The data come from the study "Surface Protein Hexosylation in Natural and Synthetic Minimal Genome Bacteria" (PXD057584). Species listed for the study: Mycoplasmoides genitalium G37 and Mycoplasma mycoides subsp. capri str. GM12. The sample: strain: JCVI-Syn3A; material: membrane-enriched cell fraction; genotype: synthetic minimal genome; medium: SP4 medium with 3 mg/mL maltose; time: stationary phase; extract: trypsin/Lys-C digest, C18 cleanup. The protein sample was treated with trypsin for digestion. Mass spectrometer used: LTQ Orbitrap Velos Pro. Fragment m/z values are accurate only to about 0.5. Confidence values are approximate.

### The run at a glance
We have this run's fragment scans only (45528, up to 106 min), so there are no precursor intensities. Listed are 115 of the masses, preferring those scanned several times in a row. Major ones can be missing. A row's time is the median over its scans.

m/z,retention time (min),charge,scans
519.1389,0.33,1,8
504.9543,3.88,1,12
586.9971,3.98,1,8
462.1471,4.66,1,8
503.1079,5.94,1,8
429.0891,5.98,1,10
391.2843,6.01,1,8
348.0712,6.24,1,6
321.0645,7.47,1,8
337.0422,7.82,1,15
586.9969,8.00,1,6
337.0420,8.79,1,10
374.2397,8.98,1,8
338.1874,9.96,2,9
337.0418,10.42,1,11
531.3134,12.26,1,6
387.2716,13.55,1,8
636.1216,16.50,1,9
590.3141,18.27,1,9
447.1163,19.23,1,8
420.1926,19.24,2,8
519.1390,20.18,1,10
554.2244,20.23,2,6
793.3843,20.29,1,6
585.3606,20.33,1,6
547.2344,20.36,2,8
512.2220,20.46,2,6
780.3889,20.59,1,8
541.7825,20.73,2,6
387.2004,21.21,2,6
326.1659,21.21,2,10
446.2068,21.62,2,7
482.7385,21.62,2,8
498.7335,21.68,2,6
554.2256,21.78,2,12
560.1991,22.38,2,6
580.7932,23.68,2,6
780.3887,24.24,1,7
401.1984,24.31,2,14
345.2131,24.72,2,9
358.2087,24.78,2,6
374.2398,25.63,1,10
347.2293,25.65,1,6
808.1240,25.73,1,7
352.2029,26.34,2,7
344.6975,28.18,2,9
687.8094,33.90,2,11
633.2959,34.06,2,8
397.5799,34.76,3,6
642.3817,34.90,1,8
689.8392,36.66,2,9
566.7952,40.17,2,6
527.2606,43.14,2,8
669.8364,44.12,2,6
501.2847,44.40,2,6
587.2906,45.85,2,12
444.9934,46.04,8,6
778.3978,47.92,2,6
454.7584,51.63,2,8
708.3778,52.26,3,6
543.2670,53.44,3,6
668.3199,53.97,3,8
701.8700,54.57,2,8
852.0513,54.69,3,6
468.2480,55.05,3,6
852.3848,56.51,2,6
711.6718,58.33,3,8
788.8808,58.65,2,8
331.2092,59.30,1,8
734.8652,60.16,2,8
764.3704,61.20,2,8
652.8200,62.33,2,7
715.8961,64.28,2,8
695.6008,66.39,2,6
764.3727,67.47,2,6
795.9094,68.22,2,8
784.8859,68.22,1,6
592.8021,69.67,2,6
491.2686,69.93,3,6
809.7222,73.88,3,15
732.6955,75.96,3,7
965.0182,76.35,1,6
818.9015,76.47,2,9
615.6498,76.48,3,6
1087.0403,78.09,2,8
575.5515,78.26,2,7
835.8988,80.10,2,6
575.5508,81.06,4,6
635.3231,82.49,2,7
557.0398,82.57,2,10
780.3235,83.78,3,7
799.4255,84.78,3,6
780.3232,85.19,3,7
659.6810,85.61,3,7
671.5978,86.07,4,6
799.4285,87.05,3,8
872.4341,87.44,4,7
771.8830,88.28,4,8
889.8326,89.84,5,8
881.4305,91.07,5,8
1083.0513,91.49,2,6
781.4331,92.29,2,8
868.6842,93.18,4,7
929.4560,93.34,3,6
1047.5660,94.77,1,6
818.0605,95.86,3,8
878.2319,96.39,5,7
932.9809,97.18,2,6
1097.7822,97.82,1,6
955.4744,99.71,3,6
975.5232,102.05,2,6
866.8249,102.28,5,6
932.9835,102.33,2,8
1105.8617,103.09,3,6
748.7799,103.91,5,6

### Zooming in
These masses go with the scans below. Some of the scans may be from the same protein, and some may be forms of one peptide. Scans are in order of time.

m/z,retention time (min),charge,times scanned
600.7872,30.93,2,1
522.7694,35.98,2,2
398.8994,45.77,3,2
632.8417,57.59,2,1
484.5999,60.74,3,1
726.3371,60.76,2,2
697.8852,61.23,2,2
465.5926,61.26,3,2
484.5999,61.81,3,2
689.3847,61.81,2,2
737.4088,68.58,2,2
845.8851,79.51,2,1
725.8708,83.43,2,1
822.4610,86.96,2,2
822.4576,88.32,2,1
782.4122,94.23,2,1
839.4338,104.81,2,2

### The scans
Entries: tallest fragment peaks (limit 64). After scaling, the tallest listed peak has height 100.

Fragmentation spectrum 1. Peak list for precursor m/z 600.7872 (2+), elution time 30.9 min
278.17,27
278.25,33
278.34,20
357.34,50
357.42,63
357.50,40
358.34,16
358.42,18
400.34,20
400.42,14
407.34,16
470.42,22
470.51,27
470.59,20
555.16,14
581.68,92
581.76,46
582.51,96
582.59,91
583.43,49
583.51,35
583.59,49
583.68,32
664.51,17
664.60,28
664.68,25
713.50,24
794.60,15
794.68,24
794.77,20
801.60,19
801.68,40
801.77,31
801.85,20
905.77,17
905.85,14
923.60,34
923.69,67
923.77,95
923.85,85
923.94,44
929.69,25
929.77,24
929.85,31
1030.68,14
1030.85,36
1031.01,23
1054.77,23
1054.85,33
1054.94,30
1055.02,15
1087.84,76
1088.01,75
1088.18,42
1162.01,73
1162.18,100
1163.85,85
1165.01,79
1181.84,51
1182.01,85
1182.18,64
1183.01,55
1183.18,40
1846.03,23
What each peak is: 923.77: b9 | 1087.84: y10 | 801.68: y7 | 1030.85: y9 | 1054.85: b10 | 278.25: y2 | 664.60: y6 | 794.68: b8 | 400.34: b4 | 905.77: b9-H2O | 407.34: y3
Likeliest peptide: IGNDHSAVEMK, 0.75
Protein: Ribose 5-phosphate isomerase B (rpiB, A0AAE2EI32, Mycoplasma mycoides), if the peptide is right

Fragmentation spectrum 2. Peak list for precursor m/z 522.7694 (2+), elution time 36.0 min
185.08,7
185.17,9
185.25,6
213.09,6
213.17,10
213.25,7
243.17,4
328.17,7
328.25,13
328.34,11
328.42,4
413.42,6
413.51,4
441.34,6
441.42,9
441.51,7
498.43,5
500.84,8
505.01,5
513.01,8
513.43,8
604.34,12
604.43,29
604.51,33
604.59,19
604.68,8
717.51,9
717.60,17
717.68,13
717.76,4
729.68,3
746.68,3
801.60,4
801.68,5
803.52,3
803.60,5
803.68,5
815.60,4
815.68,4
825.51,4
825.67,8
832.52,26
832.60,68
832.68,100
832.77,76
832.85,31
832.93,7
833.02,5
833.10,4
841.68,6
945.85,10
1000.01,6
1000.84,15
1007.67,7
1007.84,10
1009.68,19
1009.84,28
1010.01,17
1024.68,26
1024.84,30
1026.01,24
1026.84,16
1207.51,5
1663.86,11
What each peak is: 832.68: y8 | 604.51: y6 | 717.60: y7 | 328.25: b3 | 945.85: y9 | 213.17: b2 | 185.17: a2 | 441.42: b4 | 841.68: b8 | 413.42: a4 | 498.43: b5 | 815.68: y8-NH3
Likeliest peptide: VIDLGNNDGK, 0.85
Protein: Ribose 5-phosphate isomerase B (rpiB, A0AAE2EI32, Mycoplasma mycoides)

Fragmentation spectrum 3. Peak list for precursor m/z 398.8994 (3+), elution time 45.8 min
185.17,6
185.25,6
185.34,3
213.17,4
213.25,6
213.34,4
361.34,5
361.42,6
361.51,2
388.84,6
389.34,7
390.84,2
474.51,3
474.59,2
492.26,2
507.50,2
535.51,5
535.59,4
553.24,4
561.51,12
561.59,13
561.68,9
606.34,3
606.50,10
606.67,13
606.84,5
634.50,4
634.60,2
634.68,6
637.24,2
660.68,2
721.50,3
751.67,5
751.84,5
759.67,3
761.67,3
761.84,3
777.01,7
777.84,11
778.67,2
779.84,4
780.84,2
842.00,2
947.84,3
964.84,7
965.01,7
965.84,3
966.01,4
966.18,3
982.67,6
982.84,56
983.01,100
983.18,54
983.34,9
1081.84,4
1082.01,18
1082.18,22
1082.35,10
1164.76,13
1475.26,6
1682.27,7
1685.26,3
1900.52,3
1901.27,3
What each peak is: 983.01: y9 | 1082.01: y10 | 561.59: y5 | 606.67: a6 | 964.84: y9-H2O | 213.25: b2 | 634.68: b6 | 535.51: b5 | 474.51: y4 | 185.34: a2 | 721.50: b7 | 492.26: y9++ | 660.68: y6
Likeliest peptide: LVNHAVSLVDK, 0.45
Protein: Small ribosomal subunit protein bS20 (rpsT, Q6MUE6, Mycoplasma mycoides), if the peptide is right

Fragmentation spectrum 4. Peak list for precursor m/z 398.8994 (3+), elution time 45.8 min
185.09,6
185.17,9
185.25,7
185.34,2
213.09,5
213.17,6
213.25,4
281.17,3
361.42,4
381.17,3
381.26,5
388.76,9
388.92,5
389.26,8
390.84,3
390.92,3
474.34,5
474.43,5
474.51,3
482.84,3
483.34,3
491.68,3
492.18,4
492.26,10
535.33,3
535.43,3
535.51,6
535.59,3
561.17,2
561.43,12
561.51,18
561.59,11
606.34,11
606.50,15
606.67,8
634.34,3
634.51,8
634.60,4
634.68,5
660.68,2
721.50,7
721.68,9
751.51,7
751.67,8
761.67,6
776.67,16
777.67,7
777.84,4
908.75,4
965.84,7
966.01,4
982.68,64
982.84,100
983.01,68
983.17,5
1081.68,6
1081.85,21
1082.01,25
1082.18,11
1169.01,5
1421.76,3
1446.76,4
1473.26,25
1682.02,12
What each peak is: 982.84: y9 | 1082.01: y10 | 561.51: y5 | 492.26: y9++ | 721.68: b7 | 634.51: b6 | 185.25: a2 | 535.51: b5 | 474.34: y4 | 213.25: b2 | 660.68: y6
Likeliest peptide: LVNHAVSLVDK, 0.95
Protein: Small ribosomal subunit protein bS20 (rpsT, Q6MUE6, Mycoplasma mycoides)

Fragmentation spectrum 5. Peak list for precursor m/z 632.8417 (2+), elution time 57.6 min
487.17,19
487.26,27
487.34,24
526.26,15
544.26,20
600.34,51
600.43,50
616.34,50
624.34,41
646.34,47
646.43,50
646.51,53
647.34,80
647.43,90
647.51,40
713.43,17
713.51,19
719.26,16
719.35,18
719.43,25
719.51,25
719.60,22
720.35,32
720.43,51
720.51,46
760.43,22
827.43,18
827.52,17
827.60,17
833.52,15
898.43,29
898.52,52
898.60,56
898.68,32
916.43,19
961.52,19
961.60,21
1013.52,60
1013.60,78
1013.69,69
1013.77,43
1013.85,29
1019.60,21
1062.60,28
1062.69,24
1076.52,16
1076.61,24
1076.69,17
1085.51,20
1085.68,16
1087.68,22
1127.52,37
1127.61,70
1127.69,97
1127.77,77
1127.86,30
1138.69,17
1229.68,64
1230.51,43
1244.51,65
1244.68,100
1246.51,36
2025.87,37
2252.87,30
What each peak is: 1127.69: y11 | 647.43: b6-H2O | 1013.60: y10 | 898.60: y9 | 600.34: y6 | 1062.60: a11 | 487.26: y5 | 760.43: b7-H2O | 1019.60: b10 | 713.51: y7 | 827.43: y8
Likeliest peptide: HNDANILALGAR, 0.90
Protein: Ribose 5-phosphate isomerase B (rpiB, A0AAE2EI32, Mycoplasma mycoides)

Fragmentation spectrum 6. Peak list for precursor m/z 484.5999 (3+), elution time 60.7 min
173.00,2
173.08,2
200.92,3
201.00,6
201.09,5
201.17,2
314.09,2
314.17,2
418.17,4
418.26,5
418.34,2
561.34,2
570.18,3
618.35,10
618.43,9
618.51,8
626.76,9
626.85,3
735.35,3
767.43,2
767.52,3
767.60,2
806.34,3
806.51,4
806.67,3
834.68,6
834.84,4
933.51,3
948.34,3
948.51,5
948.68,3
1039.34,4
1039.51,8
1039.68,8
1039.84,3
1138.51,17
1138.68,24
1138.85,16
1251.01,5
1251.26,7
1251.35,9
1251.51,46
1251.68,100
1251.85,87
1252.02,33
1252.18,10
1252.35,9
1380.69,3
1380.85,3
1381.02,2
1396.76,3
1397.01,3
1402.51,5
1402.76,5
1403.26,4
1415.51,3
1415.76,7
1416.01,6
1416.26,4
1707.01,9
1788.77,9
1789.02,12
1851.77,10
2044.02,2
What each peak is: 1251.68: y11 | 1138.68: y10 | 618.35: y5 | 626.76: y11++ | 1039.68: y9 | 834.68: b8 | 201.00: b2 | 1380.85: y12 | 735.35: b7 | 570.18: y10++ | 173.08: a2 | 418.34: y3 | 314.17: b3
Likeliest peptide: AELVNHAVSLVD(cam)K, 0.65
Protein: Small ribosomal subunit protein bS20 (rpsT, Q6MUE6, Mycoplasma mycoides), if the peptide is right

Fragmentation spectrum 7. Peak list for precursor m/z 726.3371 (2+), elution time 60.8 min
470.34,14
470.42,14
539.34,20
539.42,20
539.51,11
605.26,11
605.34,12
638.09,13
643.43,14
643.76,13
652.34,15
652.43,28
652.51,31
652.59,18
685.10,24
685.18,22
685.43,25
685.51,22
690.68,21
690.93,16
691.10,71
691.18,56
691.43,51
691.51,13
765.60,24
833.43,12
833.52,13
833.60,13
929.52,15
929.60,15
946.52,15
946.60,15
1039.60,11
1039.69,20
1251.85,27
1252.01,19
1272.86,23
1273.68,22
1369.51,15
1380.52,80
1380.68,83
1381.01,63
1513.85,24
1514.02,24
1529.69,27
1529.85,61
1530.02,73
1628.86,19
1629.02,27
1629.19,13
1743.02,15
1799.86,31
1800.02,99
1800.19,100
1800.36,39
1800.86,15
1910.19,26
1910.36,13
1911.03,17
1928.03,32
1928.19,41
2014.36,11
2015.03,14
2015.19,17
What each peak is: no ion series assigned
Likeliest peptide: no peptide assigned

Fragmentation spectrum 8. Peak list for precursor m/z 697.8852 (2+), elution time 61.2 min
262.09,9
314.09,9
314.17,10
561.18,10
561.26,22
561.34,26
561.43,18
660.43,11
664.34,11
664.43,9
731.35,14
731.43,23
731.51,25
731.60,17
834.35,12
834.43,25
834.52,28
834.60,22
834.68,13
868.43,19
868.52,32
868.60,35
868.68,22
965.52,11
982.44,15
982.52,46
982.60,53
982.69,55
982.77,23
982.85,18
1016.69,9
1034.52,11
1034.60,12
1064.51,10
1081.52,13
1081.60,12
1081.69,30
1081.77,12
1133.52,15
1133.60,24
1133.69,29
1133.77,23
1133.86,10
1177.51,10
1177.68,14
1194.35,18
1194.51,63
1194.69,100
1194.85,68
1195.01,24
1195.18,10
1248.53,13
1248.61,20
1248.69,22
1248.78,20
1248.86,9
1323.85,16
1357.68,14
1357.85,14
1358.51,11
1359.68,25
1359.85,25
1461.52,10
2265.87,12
Relative to scan 4, this peptide measures about 200.08 Da heavier. Shared peaks include that scan's y5, y6, y9 and y10. Moved by the same mass: that scan's b6 to 834.52 (b8 here).
What each peak is: 1194.69: y11 | 982.69: y9 | 868.60: y8 | 1081.69: y10 | 1133.69: b11 | 834.52: b8 | 561.34: y5 | 731.51: y7 | 1248.69: b12 | 1323.85: y12 | 1177.68: y11-NH3 | 1034.60: b10 | 965.52: y9-NH3 | 664.34: b6 | 660.43: y6 | 314.17: b3 | 1016.69: b10-H2O | 262.09: y2
Likeliest peptide: AELVNHAVSLVDK, 0.99
Protein: Small ribosomal subunit protein bS20 (rpsT, Q6MUE6, Mycoplasma mycoides)

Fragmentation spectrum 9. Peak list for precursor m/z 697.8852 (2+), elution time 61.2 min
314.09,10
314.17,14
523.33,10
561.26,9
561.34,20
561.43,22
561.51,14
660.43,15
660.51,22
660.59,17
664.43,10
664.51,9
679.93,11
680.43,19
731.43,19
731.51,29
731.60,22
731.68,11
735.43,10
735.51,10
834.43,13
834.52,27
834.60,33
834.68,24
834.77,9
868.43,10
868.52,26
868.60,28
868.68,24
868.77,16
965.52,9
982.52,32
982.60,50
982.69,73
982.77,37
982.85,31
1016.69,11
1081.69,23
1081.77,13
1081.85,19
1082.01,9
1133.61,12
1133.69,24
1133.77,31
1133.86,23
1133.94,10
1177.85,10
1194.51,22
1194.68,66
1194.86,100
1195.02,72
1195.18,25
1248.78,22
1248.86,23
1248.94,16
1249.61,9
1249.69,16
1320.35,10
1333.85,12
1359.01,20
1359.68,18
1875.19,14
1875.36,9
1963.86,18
Same precursor as scan 8 and at about the same time. The peaks in common include scan 8's b12, y5, y6, y7, y8, y9, y10 and y11.
What each peak is: 1194.86: y11 | 982.69: y9 | 834.60: b8 | 1133.77: b11 | 731.51: y7 | 868.60: y8 | 1248.86: b12 | 1081.69: y10 | 660.51: y6 | 561.43: y5 | 314.17: b3 | 1016.69: b10-H2O | 735.51: b7 | 1177.85: y11-NH3 | 664.43: b6
Likeliest peptide: AELVNHAVSLVDK, 0.99
Protein: Small ribosomal subunit protein bS20 (rpsT, Q6MUE6, Mycoplasma mycoides)

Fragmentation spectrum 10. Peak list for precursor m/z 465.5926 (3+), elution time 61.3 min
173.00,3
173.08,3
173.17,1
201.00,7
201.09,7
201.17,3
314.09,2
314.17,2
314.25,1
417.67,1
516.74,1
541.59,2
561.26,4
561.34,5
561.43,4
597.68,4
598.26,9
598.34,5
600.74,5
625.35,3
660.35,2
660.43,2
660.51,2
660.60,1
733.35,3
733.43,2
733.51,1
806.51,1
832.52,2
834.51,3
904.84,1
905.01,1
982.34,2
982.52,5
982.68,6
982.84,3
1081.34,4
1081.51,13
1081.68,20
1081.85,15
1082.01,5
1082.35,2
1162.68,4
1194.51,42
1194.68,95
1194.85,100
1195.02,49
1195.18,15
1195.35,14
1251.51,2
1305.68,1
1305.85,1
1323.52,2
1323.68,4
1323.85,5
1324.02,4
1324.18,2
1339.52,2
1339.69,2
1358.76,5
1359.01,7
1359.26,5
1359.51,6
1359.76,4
Same neutral mass as scan 8, at another charge and at about the same time. Recurring here: scan 8's b3, b8, y5, y6, y9, y10, y11 and y12.
What each peak is: 1194.85: y11 | 1081.68: y10 | 598.26: y11++ | 201.00: b2 | 982.68: y9 | 561.34: y5 | 1323.85: y12 | 834.51: b8 | 173.08: a2 | 660.43: y6 | 314.17: b3
Likeliest peptide: AELVNHAVSLVDK, 0.95
Protein: Small ribosomal subunit protein bS20 (rpsT, Q6MUE6, Mycoplasma mycoides)

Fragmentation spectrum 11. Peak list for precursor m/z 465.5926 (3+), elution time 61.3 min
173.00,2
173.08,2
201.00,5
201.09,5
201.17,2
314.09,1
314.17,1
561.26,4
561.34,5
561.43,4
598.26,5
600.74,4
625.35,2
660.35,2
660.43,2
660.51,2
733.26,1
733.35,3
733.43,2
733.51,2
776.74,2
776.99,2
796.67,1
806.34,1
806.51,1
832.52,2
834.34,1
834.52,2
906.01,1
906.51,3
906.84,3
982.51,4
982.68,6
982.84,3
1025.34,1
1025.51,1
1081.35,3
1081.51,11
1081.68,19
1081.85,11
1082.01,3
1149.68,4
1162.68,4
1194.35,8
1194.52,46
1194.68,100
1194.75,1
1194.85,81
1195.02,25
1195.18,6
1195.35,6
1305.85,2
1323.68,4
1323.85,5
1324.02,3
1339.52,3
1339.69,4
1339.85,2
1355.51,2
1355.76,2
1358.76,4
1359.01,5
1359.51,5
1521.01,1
The same precursor as scan 10 and at about the same time. The peaks in common include scan 10's b8, y5, y6, y9, y10, y11, y11++ and y12.
What each peak is: 1194.68: y11 | 1081.68: y10 | 982.68: y9 | 201.00: b2 | 598.26: y11++ | 1323.85: y12 | 561.34: y5 | 660.43: y6 | 834.52: b8
Likeliest peptide: AELVNHAVSLVDK, 0.90
Protein: Small ribosomal subunit protein bS20 (rpsT, Q6MUE6, Mycoplasma mycoides)

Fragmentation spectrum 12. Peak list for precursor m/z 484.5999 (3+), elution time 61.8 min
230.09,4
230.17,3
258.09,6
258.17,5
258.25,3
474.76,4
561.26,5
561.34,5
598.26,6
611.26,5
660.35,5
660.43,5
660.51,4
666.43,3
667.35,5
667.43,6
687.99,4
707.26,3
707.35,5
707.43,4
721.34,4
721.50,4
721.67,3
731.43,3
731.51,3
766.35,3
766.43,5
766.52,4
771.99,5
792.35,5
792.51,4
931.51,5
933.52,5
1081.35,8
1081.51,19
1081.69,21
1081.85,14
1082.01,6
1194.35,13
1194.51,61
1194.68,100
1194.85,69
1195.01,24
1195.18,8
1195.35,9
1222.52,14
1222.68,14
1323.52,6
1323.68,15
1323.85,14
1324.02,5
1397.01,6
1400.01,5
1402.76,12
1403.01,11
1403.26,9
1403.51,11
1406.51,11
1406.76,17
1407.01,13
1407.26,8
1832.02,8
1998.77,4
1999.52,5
Relative to scan 10, the neutral mass is about 57.02 Da heavier. The peaks in common include scan 10's y5, y6, y10, y11, y11++ and y12. Shifted by that mass: scan 10's b2 to 258.09.
What each peak is: 1194.68: y11 | 1081.69: y10 | 1323.68: y12 | 598.26: y11++ | 258.09: b2 | 792.35: b7 | 561.34: y5 | 660.43: y6 | 721.50: b6 | 230.09: a2 | 731.43: y7
Likeliest peptide: (cam)-AELVNHAVSLVDK, 0.70 or AE(cam)LVNHAVSLVDK, 0.15
These differ only in where the modification sits.
Protein: Small ribosomal subunit protein bS20 (rpsT, Q6MUE6, Mycoplasma mycoides)

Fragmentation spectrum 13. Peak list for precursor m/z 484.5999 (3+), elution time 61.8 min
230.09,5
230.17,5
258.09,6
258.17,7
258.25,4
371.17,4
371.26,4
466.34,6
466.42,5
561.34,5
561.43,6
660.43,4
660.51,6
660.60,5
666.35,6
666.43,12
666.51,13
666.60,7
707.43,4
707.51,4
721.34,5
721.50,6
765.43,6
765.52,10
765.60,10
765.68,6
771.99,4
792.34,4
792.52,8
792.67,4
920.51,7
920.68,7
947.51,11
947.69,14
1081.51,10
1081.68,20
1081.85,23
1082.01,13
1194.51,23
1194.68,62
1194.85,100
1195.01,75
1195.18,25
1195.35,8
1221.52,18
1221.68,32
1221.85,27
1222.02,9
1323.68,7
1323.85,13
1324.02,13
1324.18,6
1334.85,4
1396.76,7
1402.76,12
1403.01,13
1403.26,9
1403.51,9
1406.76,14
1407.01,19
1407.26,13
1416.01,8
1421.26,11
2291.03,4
What each peak is: 1194.85: y11 | 1081.85: y10 | 1324.02: y12 | 792.52: b7 | 258.17: b2 | 660.51: y6 | 561.43: y5 | 721.50: b6 | 230.17: a2 | 371.26: b3
Likeliest peptide: (cam)-AELVNHAVSLVDK, 0.20 or AE(cam)LVNHAVSLVDK, 0.05
These differ only in where the modification sits.
Protein: Small ribosomal subunit protein bS20 (rpsT, Q6MUE6, Mycoplasma mycoides), if the peptide is right

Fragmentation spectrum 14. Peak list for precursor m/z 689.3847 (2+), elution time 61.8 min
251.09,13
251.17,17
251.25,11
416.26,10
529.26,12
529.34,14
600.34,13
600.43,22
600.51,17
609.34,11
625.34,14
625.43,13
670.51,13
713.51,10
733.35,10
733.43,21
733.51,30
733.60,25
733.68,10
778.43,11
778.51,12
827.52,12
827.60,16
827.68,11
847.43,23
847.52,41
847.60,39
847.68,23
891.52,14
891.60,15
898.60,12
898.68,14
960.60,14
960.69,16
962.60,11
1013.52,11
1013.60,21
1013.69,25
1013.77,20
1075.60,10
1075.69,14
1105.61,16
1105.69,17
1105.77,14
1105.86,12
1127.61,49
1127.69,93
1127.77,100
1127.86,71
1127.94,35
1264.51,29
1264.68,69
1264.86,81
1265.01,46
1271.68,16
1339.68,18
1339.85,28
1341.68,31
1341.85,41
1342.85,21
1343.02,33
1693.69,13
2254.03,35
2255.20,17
Against scan 5, the neutral mass is about 113.09 Da heavier. The peaks in common include scan 5's y6, y7, y8, y9, y10 and y11.
What each peak is: 1127.77: y11 | 1264.86: y12 | 1013.69: y10 | 600.43: y6 | 251.17: b2 | 827.60: y8 | 891.60: b8 | 898.68: y9 | 1075.69: b10 | 778.51: b7 | 962.60: b9 | 416.26: y4 | 713.51: y7
Likeliest peptide: IHNDANILALGAR, 0.90
Protein: Ribose 5-phosphate isomerase B (rpiB, A0AAE2EI32, Mycoplasma mycoides)

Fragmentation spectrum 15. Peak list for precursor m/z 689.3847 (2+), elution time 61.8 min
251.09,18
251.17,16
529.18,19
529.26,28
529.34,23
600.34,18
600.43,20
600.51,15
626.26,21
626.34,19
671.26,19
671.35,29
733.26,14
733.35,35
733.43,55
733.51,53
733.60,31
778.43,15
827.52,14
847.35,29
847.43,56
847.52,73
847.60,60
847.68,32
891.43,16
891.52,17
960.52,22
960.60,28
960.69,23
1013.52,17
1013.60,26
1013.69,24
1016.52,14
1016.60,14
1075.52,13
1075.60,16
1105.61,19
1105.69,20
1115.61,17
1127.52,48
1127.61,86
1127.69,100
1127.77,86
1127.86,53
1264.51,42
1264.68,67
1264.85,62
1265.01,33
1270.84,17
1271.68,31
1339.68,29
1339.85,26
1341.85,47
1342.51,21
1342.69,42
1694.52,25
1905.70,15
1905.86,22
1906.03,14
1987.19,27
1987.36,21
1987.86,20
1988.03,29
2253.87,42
Same precursor as scan 14 and at about the same time. Shared peaks include scan 14's b7, b8, b10, y6, y8, y10, y11 and y12.
What each peak is: 1127.69: y11 | 1264.68: y12 | 1013.60: y10 | 600.43: y6 | 251.09: b2 | 1115.61: b11-NH3 | 891.52: b8 | 1075.60: b10 | 778.43: b7 | 827.52: y8
Likeliest peptide: IHNDANILALGAR, 0.90
Protein: Ribose 5-phosphate isomerase B (rpiB, A0AAE2EI32, Mycoplasma mycoides)

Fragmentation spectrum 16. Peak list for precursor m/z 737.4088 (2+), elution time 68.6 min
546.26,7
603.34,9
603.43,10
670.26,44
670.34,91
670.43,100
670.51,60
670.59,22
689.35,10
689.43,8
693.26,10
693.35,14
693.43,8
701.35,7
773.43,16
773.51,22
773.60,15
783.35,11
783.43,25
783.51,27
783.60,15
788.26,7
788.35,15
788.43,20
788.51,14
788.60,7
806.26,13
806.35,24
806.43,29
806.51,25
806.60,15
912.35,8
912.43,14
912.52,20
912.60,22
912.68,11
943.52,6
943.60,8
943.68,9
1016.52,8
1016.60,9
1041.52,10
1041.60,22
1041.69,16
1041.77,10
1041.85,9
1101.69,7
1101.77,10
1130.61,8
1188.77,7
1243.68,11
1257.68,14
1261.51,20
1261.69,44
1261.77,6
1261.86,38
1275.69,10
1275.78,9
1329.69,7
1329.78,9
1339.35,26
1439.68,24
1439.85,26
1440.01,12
What each peak is: 1261.69: y13 | 773.51: y8 | 1243.68: y13-H2O | 1101.77: y12 | 603.43: y6 | 943.68: y10 | 701.35: b7
Likeliest peptide: VIC(cam)GTGIGISIAANK, 0.50
Protein: Ribose 5-phosphate isomerase B (rpiB, A0AAE2EI32, Mycoplasma mycoides), if the peptide is right

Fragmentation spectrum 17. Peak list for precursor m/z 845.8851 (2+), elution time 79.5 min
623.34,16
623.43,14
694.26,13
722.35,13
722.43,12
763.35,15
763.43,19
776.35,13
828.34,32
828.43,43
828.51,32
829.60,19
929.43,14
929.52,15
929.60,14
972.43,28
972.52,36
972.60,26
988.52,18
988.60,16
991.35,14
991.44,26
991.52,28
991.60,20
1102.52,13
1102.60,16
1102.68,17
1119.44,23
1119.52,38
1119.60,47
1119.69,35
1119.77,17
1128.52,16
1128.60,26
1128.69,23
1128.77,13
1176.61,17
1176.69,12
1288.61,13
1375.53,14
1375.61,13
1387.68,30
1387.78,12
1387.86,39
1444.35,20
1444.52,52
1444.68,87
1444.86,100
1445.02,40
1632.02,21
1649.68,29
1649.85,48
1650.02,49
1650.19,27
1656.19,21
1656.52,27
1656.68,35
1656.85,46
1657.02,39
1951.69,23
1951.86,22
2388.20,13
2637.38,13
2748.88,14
What each peak is: 972.52: y8 | 1128.60: y10 | 623.34: y5 | 1375.53: y12 | 694.26: y6 | 1288.61: y11
Likeliest peptide: DSISC(cam)GVDYATLDFK, 0.90
Protein: HD domain protein (TS59_0154, A0AAE2EHT3, Mycoplasma mycoides)

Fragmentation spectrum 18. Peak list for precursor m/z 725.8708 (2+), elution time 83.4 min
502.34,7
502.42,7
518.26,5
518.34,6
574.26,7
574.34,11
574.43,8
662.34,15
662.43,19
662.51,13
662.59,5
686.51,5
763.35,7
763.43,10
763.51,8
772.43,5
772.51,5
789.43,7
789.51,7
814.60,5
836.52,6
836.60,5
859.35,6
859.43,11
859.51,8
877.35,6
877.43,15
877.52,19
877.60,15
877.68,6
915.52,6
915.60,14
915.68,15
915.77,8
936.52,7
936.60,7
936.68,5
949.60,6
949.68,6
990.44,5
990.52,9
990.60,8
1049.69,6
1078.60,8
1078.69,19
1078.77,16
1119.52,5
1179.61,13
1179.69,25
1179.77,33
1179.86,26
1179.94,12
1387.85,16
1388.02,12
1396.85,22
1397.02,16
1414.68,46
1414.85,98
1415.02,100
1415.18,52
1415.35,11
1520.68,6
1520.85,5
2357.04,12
What each peak is: 877.52: y8 | 662.43: y6 | 574.34: b5 | 859.43: y8-H2O | 763.43: y7 | 990.52: y9 | 789.43: b7 | 772.51: b7-NH3 | 1119.52: y10-H2O
Likeliest peptide: VDVFLNTPFEGGR, 0.85
Protein: Ribose 5-phosphate isomerase B (rpiB, A0AAE2EI32, Mycoplasma mycoides)

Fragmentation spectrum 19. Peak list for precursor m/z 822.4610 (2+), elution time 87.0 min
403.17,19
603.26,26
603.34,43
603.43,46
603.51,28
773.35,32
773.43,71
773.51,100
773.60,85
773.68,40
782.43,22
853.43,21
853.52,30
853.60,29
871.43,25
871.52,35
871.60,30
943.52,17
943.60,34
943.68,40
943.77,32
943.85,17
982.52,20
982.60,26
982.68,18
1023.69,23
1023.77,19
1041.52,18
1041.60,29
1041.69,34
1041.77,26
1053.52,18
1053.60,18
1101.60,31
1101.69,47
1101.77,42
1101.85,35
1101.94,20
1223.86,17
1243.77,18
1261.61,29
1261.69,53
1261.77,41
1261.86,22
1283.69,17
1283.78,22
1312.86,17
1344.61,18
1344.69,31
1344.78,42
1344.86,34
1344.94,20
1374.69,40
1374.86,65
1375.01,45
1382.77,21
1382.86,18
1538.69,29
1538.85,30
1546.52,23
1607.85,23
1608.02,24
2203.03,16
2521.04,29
What each peak is: 773.51: y8 | 1374.86: y14 | 1261.69: y13 | 1101.69: y12 | 603.43: y6 | 943.68: y10 | 871.52: b9 | 1041.69: b11 | 853.52: b9-H2O | 1023.69: b11-H2O | 403.17: y4 | 1243.77: y13-H2O | 1312.86: b14 | 1223.86: b13-H2O
Likeliest peptide: GIVIC(cam)GTGIGISIAANK, 0.99
Protein: Ribose 5-phosphate isomerase B (rpiB, A0AAE2EI32, Mycoplasma mycoides)

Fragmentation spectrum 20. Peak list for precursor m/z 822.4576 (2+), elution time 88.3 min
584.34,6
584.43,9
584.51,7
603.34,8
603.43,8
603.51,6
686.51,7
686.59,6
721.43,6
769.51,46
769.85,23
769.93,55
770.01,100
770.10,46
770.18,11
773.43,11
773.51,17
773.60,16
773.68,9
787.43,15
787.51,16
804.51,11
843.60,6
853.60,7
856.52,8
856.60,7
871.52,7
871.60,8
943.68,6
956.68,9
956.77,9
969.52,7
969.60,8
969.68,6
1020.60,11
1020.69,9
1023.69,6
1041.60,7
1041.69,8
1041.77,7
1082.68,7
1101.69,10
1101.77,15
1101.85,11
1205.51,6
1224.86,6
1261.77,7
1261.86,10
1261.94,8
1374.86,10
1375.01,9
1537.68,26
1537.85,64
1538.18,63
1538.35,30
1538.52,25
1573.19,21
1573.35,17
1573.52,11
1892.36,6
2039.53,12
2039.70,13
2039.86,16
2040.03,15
The same precursor as scan 19. Recurring here: that scan's b9, b11, y6, y8, y10, y12, y13 and y14.
What each peak is: 773.51: y8 | 1101.77: y12 | 1261.86: y13 | 1374.86: y14 | 1041.69: b11 | 603.43: y6 | 871.60: b9 | 853.60: b9-H2O | 843.60: a9 | 1023.69: b11-H2O | 1224.86: b13-NH3 | 943.68: y10
Likeliest peptide: GIVIC(cam)GTGIGISIAANK, 0.90
Protein: Ribose 5-phosphate isomerase B (rpiB, A0AAE2EI32, Mycoplasma mycoides)

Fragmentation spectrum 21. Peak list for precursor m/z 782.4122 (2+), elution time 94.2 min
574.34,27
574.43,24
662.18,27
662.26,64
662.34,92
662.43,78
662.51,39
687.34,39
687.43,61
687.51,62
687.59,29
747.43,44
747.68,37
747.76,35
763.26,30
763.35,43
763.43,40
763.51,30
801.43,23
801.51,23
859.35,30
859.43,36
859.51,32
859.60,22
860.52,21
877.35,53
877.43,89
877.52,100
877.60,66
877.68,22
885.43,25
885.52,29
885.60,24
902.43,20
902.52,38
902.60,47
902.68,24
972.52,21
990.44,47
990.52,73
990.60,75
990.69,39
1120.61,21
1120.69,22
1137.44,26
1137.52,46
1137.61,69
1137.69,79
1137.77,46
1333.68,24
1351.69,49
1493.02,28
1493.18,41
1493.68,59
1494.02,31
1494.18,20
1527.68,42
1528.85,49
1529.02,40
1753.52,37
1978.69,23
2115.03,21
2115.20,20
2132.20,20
Compared with scan 18, the neutral mass is about 113.08 Da heavier. Recurring here: scan 18's y6, y7, y8 and y9. Moved by the same mass: scan 18's b5 to 687.51 (b6 here), b7 to 902.60 (b8 here).
What each peak is: 877.52: y8 | 662.34: y6 | 1137.69: y10 | 990.60: y9 | 687.51: b6 | 1351.69: y12 | 902.60: b8 | 763.35: y7 | 885.52: b8-NH3 | 574.34: b5 | 1333.68: y12-H2O | 801.51: b7 | 1120.69: y10-NH3 | 972.52: y9-H2O
Likeliest peptide: LVDVFLNTPFEGGR, 0.90
Protein: Ribose 5-phosphate isomerase B (rpiB, A0AAE2EI32, Mycoplasma mycoides)

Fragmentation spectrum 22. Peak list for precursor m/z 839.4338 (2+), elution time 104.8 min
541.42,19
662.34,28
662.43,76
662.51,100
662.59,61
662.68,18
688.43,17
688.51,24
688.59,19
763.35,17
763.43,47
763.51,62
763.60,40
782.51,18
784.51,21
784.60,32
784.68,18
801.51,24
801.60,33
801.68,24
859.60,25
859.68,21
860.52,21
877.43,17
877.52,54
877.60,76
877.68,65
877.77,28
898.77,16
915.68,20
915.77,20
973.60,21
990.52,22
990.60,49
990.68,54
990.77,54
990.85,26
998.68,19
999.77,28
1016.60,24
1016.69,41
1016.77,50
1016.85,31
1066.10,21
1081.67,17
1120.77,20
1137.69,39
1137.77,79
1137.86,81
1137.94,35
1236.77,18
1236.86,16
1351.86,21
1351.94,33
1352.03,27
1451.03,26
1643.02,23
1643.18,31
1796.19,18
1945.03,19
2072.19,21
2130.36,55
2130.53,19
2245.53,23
Relative to scan 21, this peptide measures about 114.04 Da heavier. Recurring here: scan 21's y6, y7, y8, y9, y10 and y12. Shifted by that mass: that scan's b5 to 688.51 (b6 here), b6 to 801.60 (b7 here), b7 to 915.68 (b8 here), b8 to 1016.77 (b9 here).
What each peak is: 662.51: y6 | 1137.86: y10 | 877.60: y8 | 763.51: y7 | 990.68: y9 | 1016.77: b9 | 1351.94: y12 | 801.60: b7 | 784.60: b7-NH3 | 999.77: b9-NH3 | 1451.03: y13 | 859.60: y8-H2O | 688.51: b6 | 973.60: y9-NH3 | 915.68: b8 | 1120.77: y10-NH3 | 541.42: b5 | 998.68: b9-H2O | 1236.77: y11 | 782.51: y14++ | 898.77: b8-NH3
Likeliest peptide: NLVDVFLNTPFEGGR, 0.99
Protein: Ribose 5-phosphate isomerase B (rpiB, A0AAE2EI32, Mycoplasma mycoides)

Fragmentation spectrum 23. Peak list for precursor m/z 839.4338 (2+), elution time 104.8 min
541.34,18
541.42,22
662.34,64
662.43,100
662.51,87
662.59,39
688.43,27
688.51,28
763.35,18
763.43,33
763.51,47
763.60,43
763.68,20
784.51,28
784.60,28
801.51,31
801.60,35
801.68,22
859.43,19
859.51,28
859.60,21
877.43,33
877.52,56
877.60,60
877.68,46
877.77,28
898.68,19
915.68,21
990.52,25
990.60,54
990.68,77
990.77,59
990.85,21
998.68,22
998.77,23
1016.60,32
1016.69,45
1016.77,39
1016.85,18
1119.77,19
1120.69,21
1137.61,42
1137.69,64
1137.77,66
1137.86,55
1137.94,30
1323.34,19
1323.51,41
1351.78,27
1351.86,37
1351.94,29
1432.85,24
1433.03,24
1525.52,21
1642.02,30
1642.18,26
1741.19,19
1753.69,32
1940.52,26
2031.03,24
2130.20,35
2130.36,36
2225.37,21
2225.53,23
Same precursor as scan 22 and at about the same time. Recurring here: scan 22's b8, b9, y6, y7, y8, y9, y10 and y12.
What each peak is: 662.43: y6 | 990.68: y9 | 1137.77: y10 | 877.60: y8 | 763.51: y7 | 1016.69: b9 | 1351.86: y12 | 801.60: b7 | 859.51: y8-H2O | 784.51: b7-NH3 | 688.51: b6 | 1432.85: y13-H2O | 998.77: b9-H2O | 541.42: b5 | 915.68: b8 | 1120.69: y10-NH3 | 898.68: b8-NH3 | 1119.77: y10-H2O
Likeliest peptide: NLVDVFLNTPFEGGR, 0.90
Protein: Ribose 5-phosphate isomerase B (rpiB, A0AAE2EI32, Mycoplasma mycoides)

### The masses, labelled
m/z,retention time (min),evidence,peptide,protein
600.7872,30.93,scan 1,IGNDHSAVEMK (uncertain),"rpiB, if the peptide is right"
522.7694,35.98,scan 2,VIDLGNNDGK,rpiB
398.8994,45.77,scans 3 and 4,LVNHAVSLVDK,rpsT
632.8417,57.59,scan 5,HNDANILALGAR,rpiB
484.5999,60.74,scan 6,AELVNHAVSLVD(cam)K (uncertain),"rpsT, if the peptide is right"
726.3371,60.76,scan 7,unknown,-
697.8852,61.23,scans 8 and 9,AELVNHAVSLVDK,rpsT
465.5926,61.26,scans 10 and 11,AELVNHAVSLVDK,rpsT
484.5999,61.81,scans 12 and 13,(cam)-AELVNHAVSLVDK (site uncertain),rpsT
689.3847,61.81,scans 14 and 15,IHNDANILALGAR,rpiB
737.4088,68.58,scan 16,VIC(cam)GTGIGISIAANK (only a guess),"rpiB, if the peptide is right"
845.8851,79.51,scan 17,DSISC(cam)GVDYATLDFK,HD domain protein (A0AAE2EHT3)
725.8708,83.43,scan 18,VDVFLNTPFEGGR,rpiB
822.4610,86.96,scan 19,GIVIC(cam)GTGIGISIAANK,rpiB
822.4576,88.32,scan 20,GIVIC(cam)GTGIGISIAANK,rpiB
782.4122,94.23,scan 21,LVDVFLNTPFEGGR,rpiB
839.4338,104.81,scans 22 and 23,NLVDVFLNTPFEGGR,rpiB

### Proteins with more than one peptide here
- Scans 2, 5, 14, 15, 18, 19, 20, 21, 22 and 23: 7 peptides of Ribose 5-phosphate isomerase B (rpiB, A0AAE2EI32, Mycoplasma mycoides). These scans cover residues 31-40, 63-79, 99-111 and 120-134 of its 147 residues. Scans 1 and 16 may belong here too.
- Scans 4, 8, 9, 10, 11 and 12: 2 peptides of Small ribosomal subunit protein bS20 (rpsT, Q6MUE6, Mycoplasma mycoides). These scans cover residues 47-59 of its 81 residues. Scans 3, 6 and 13 may belong here too.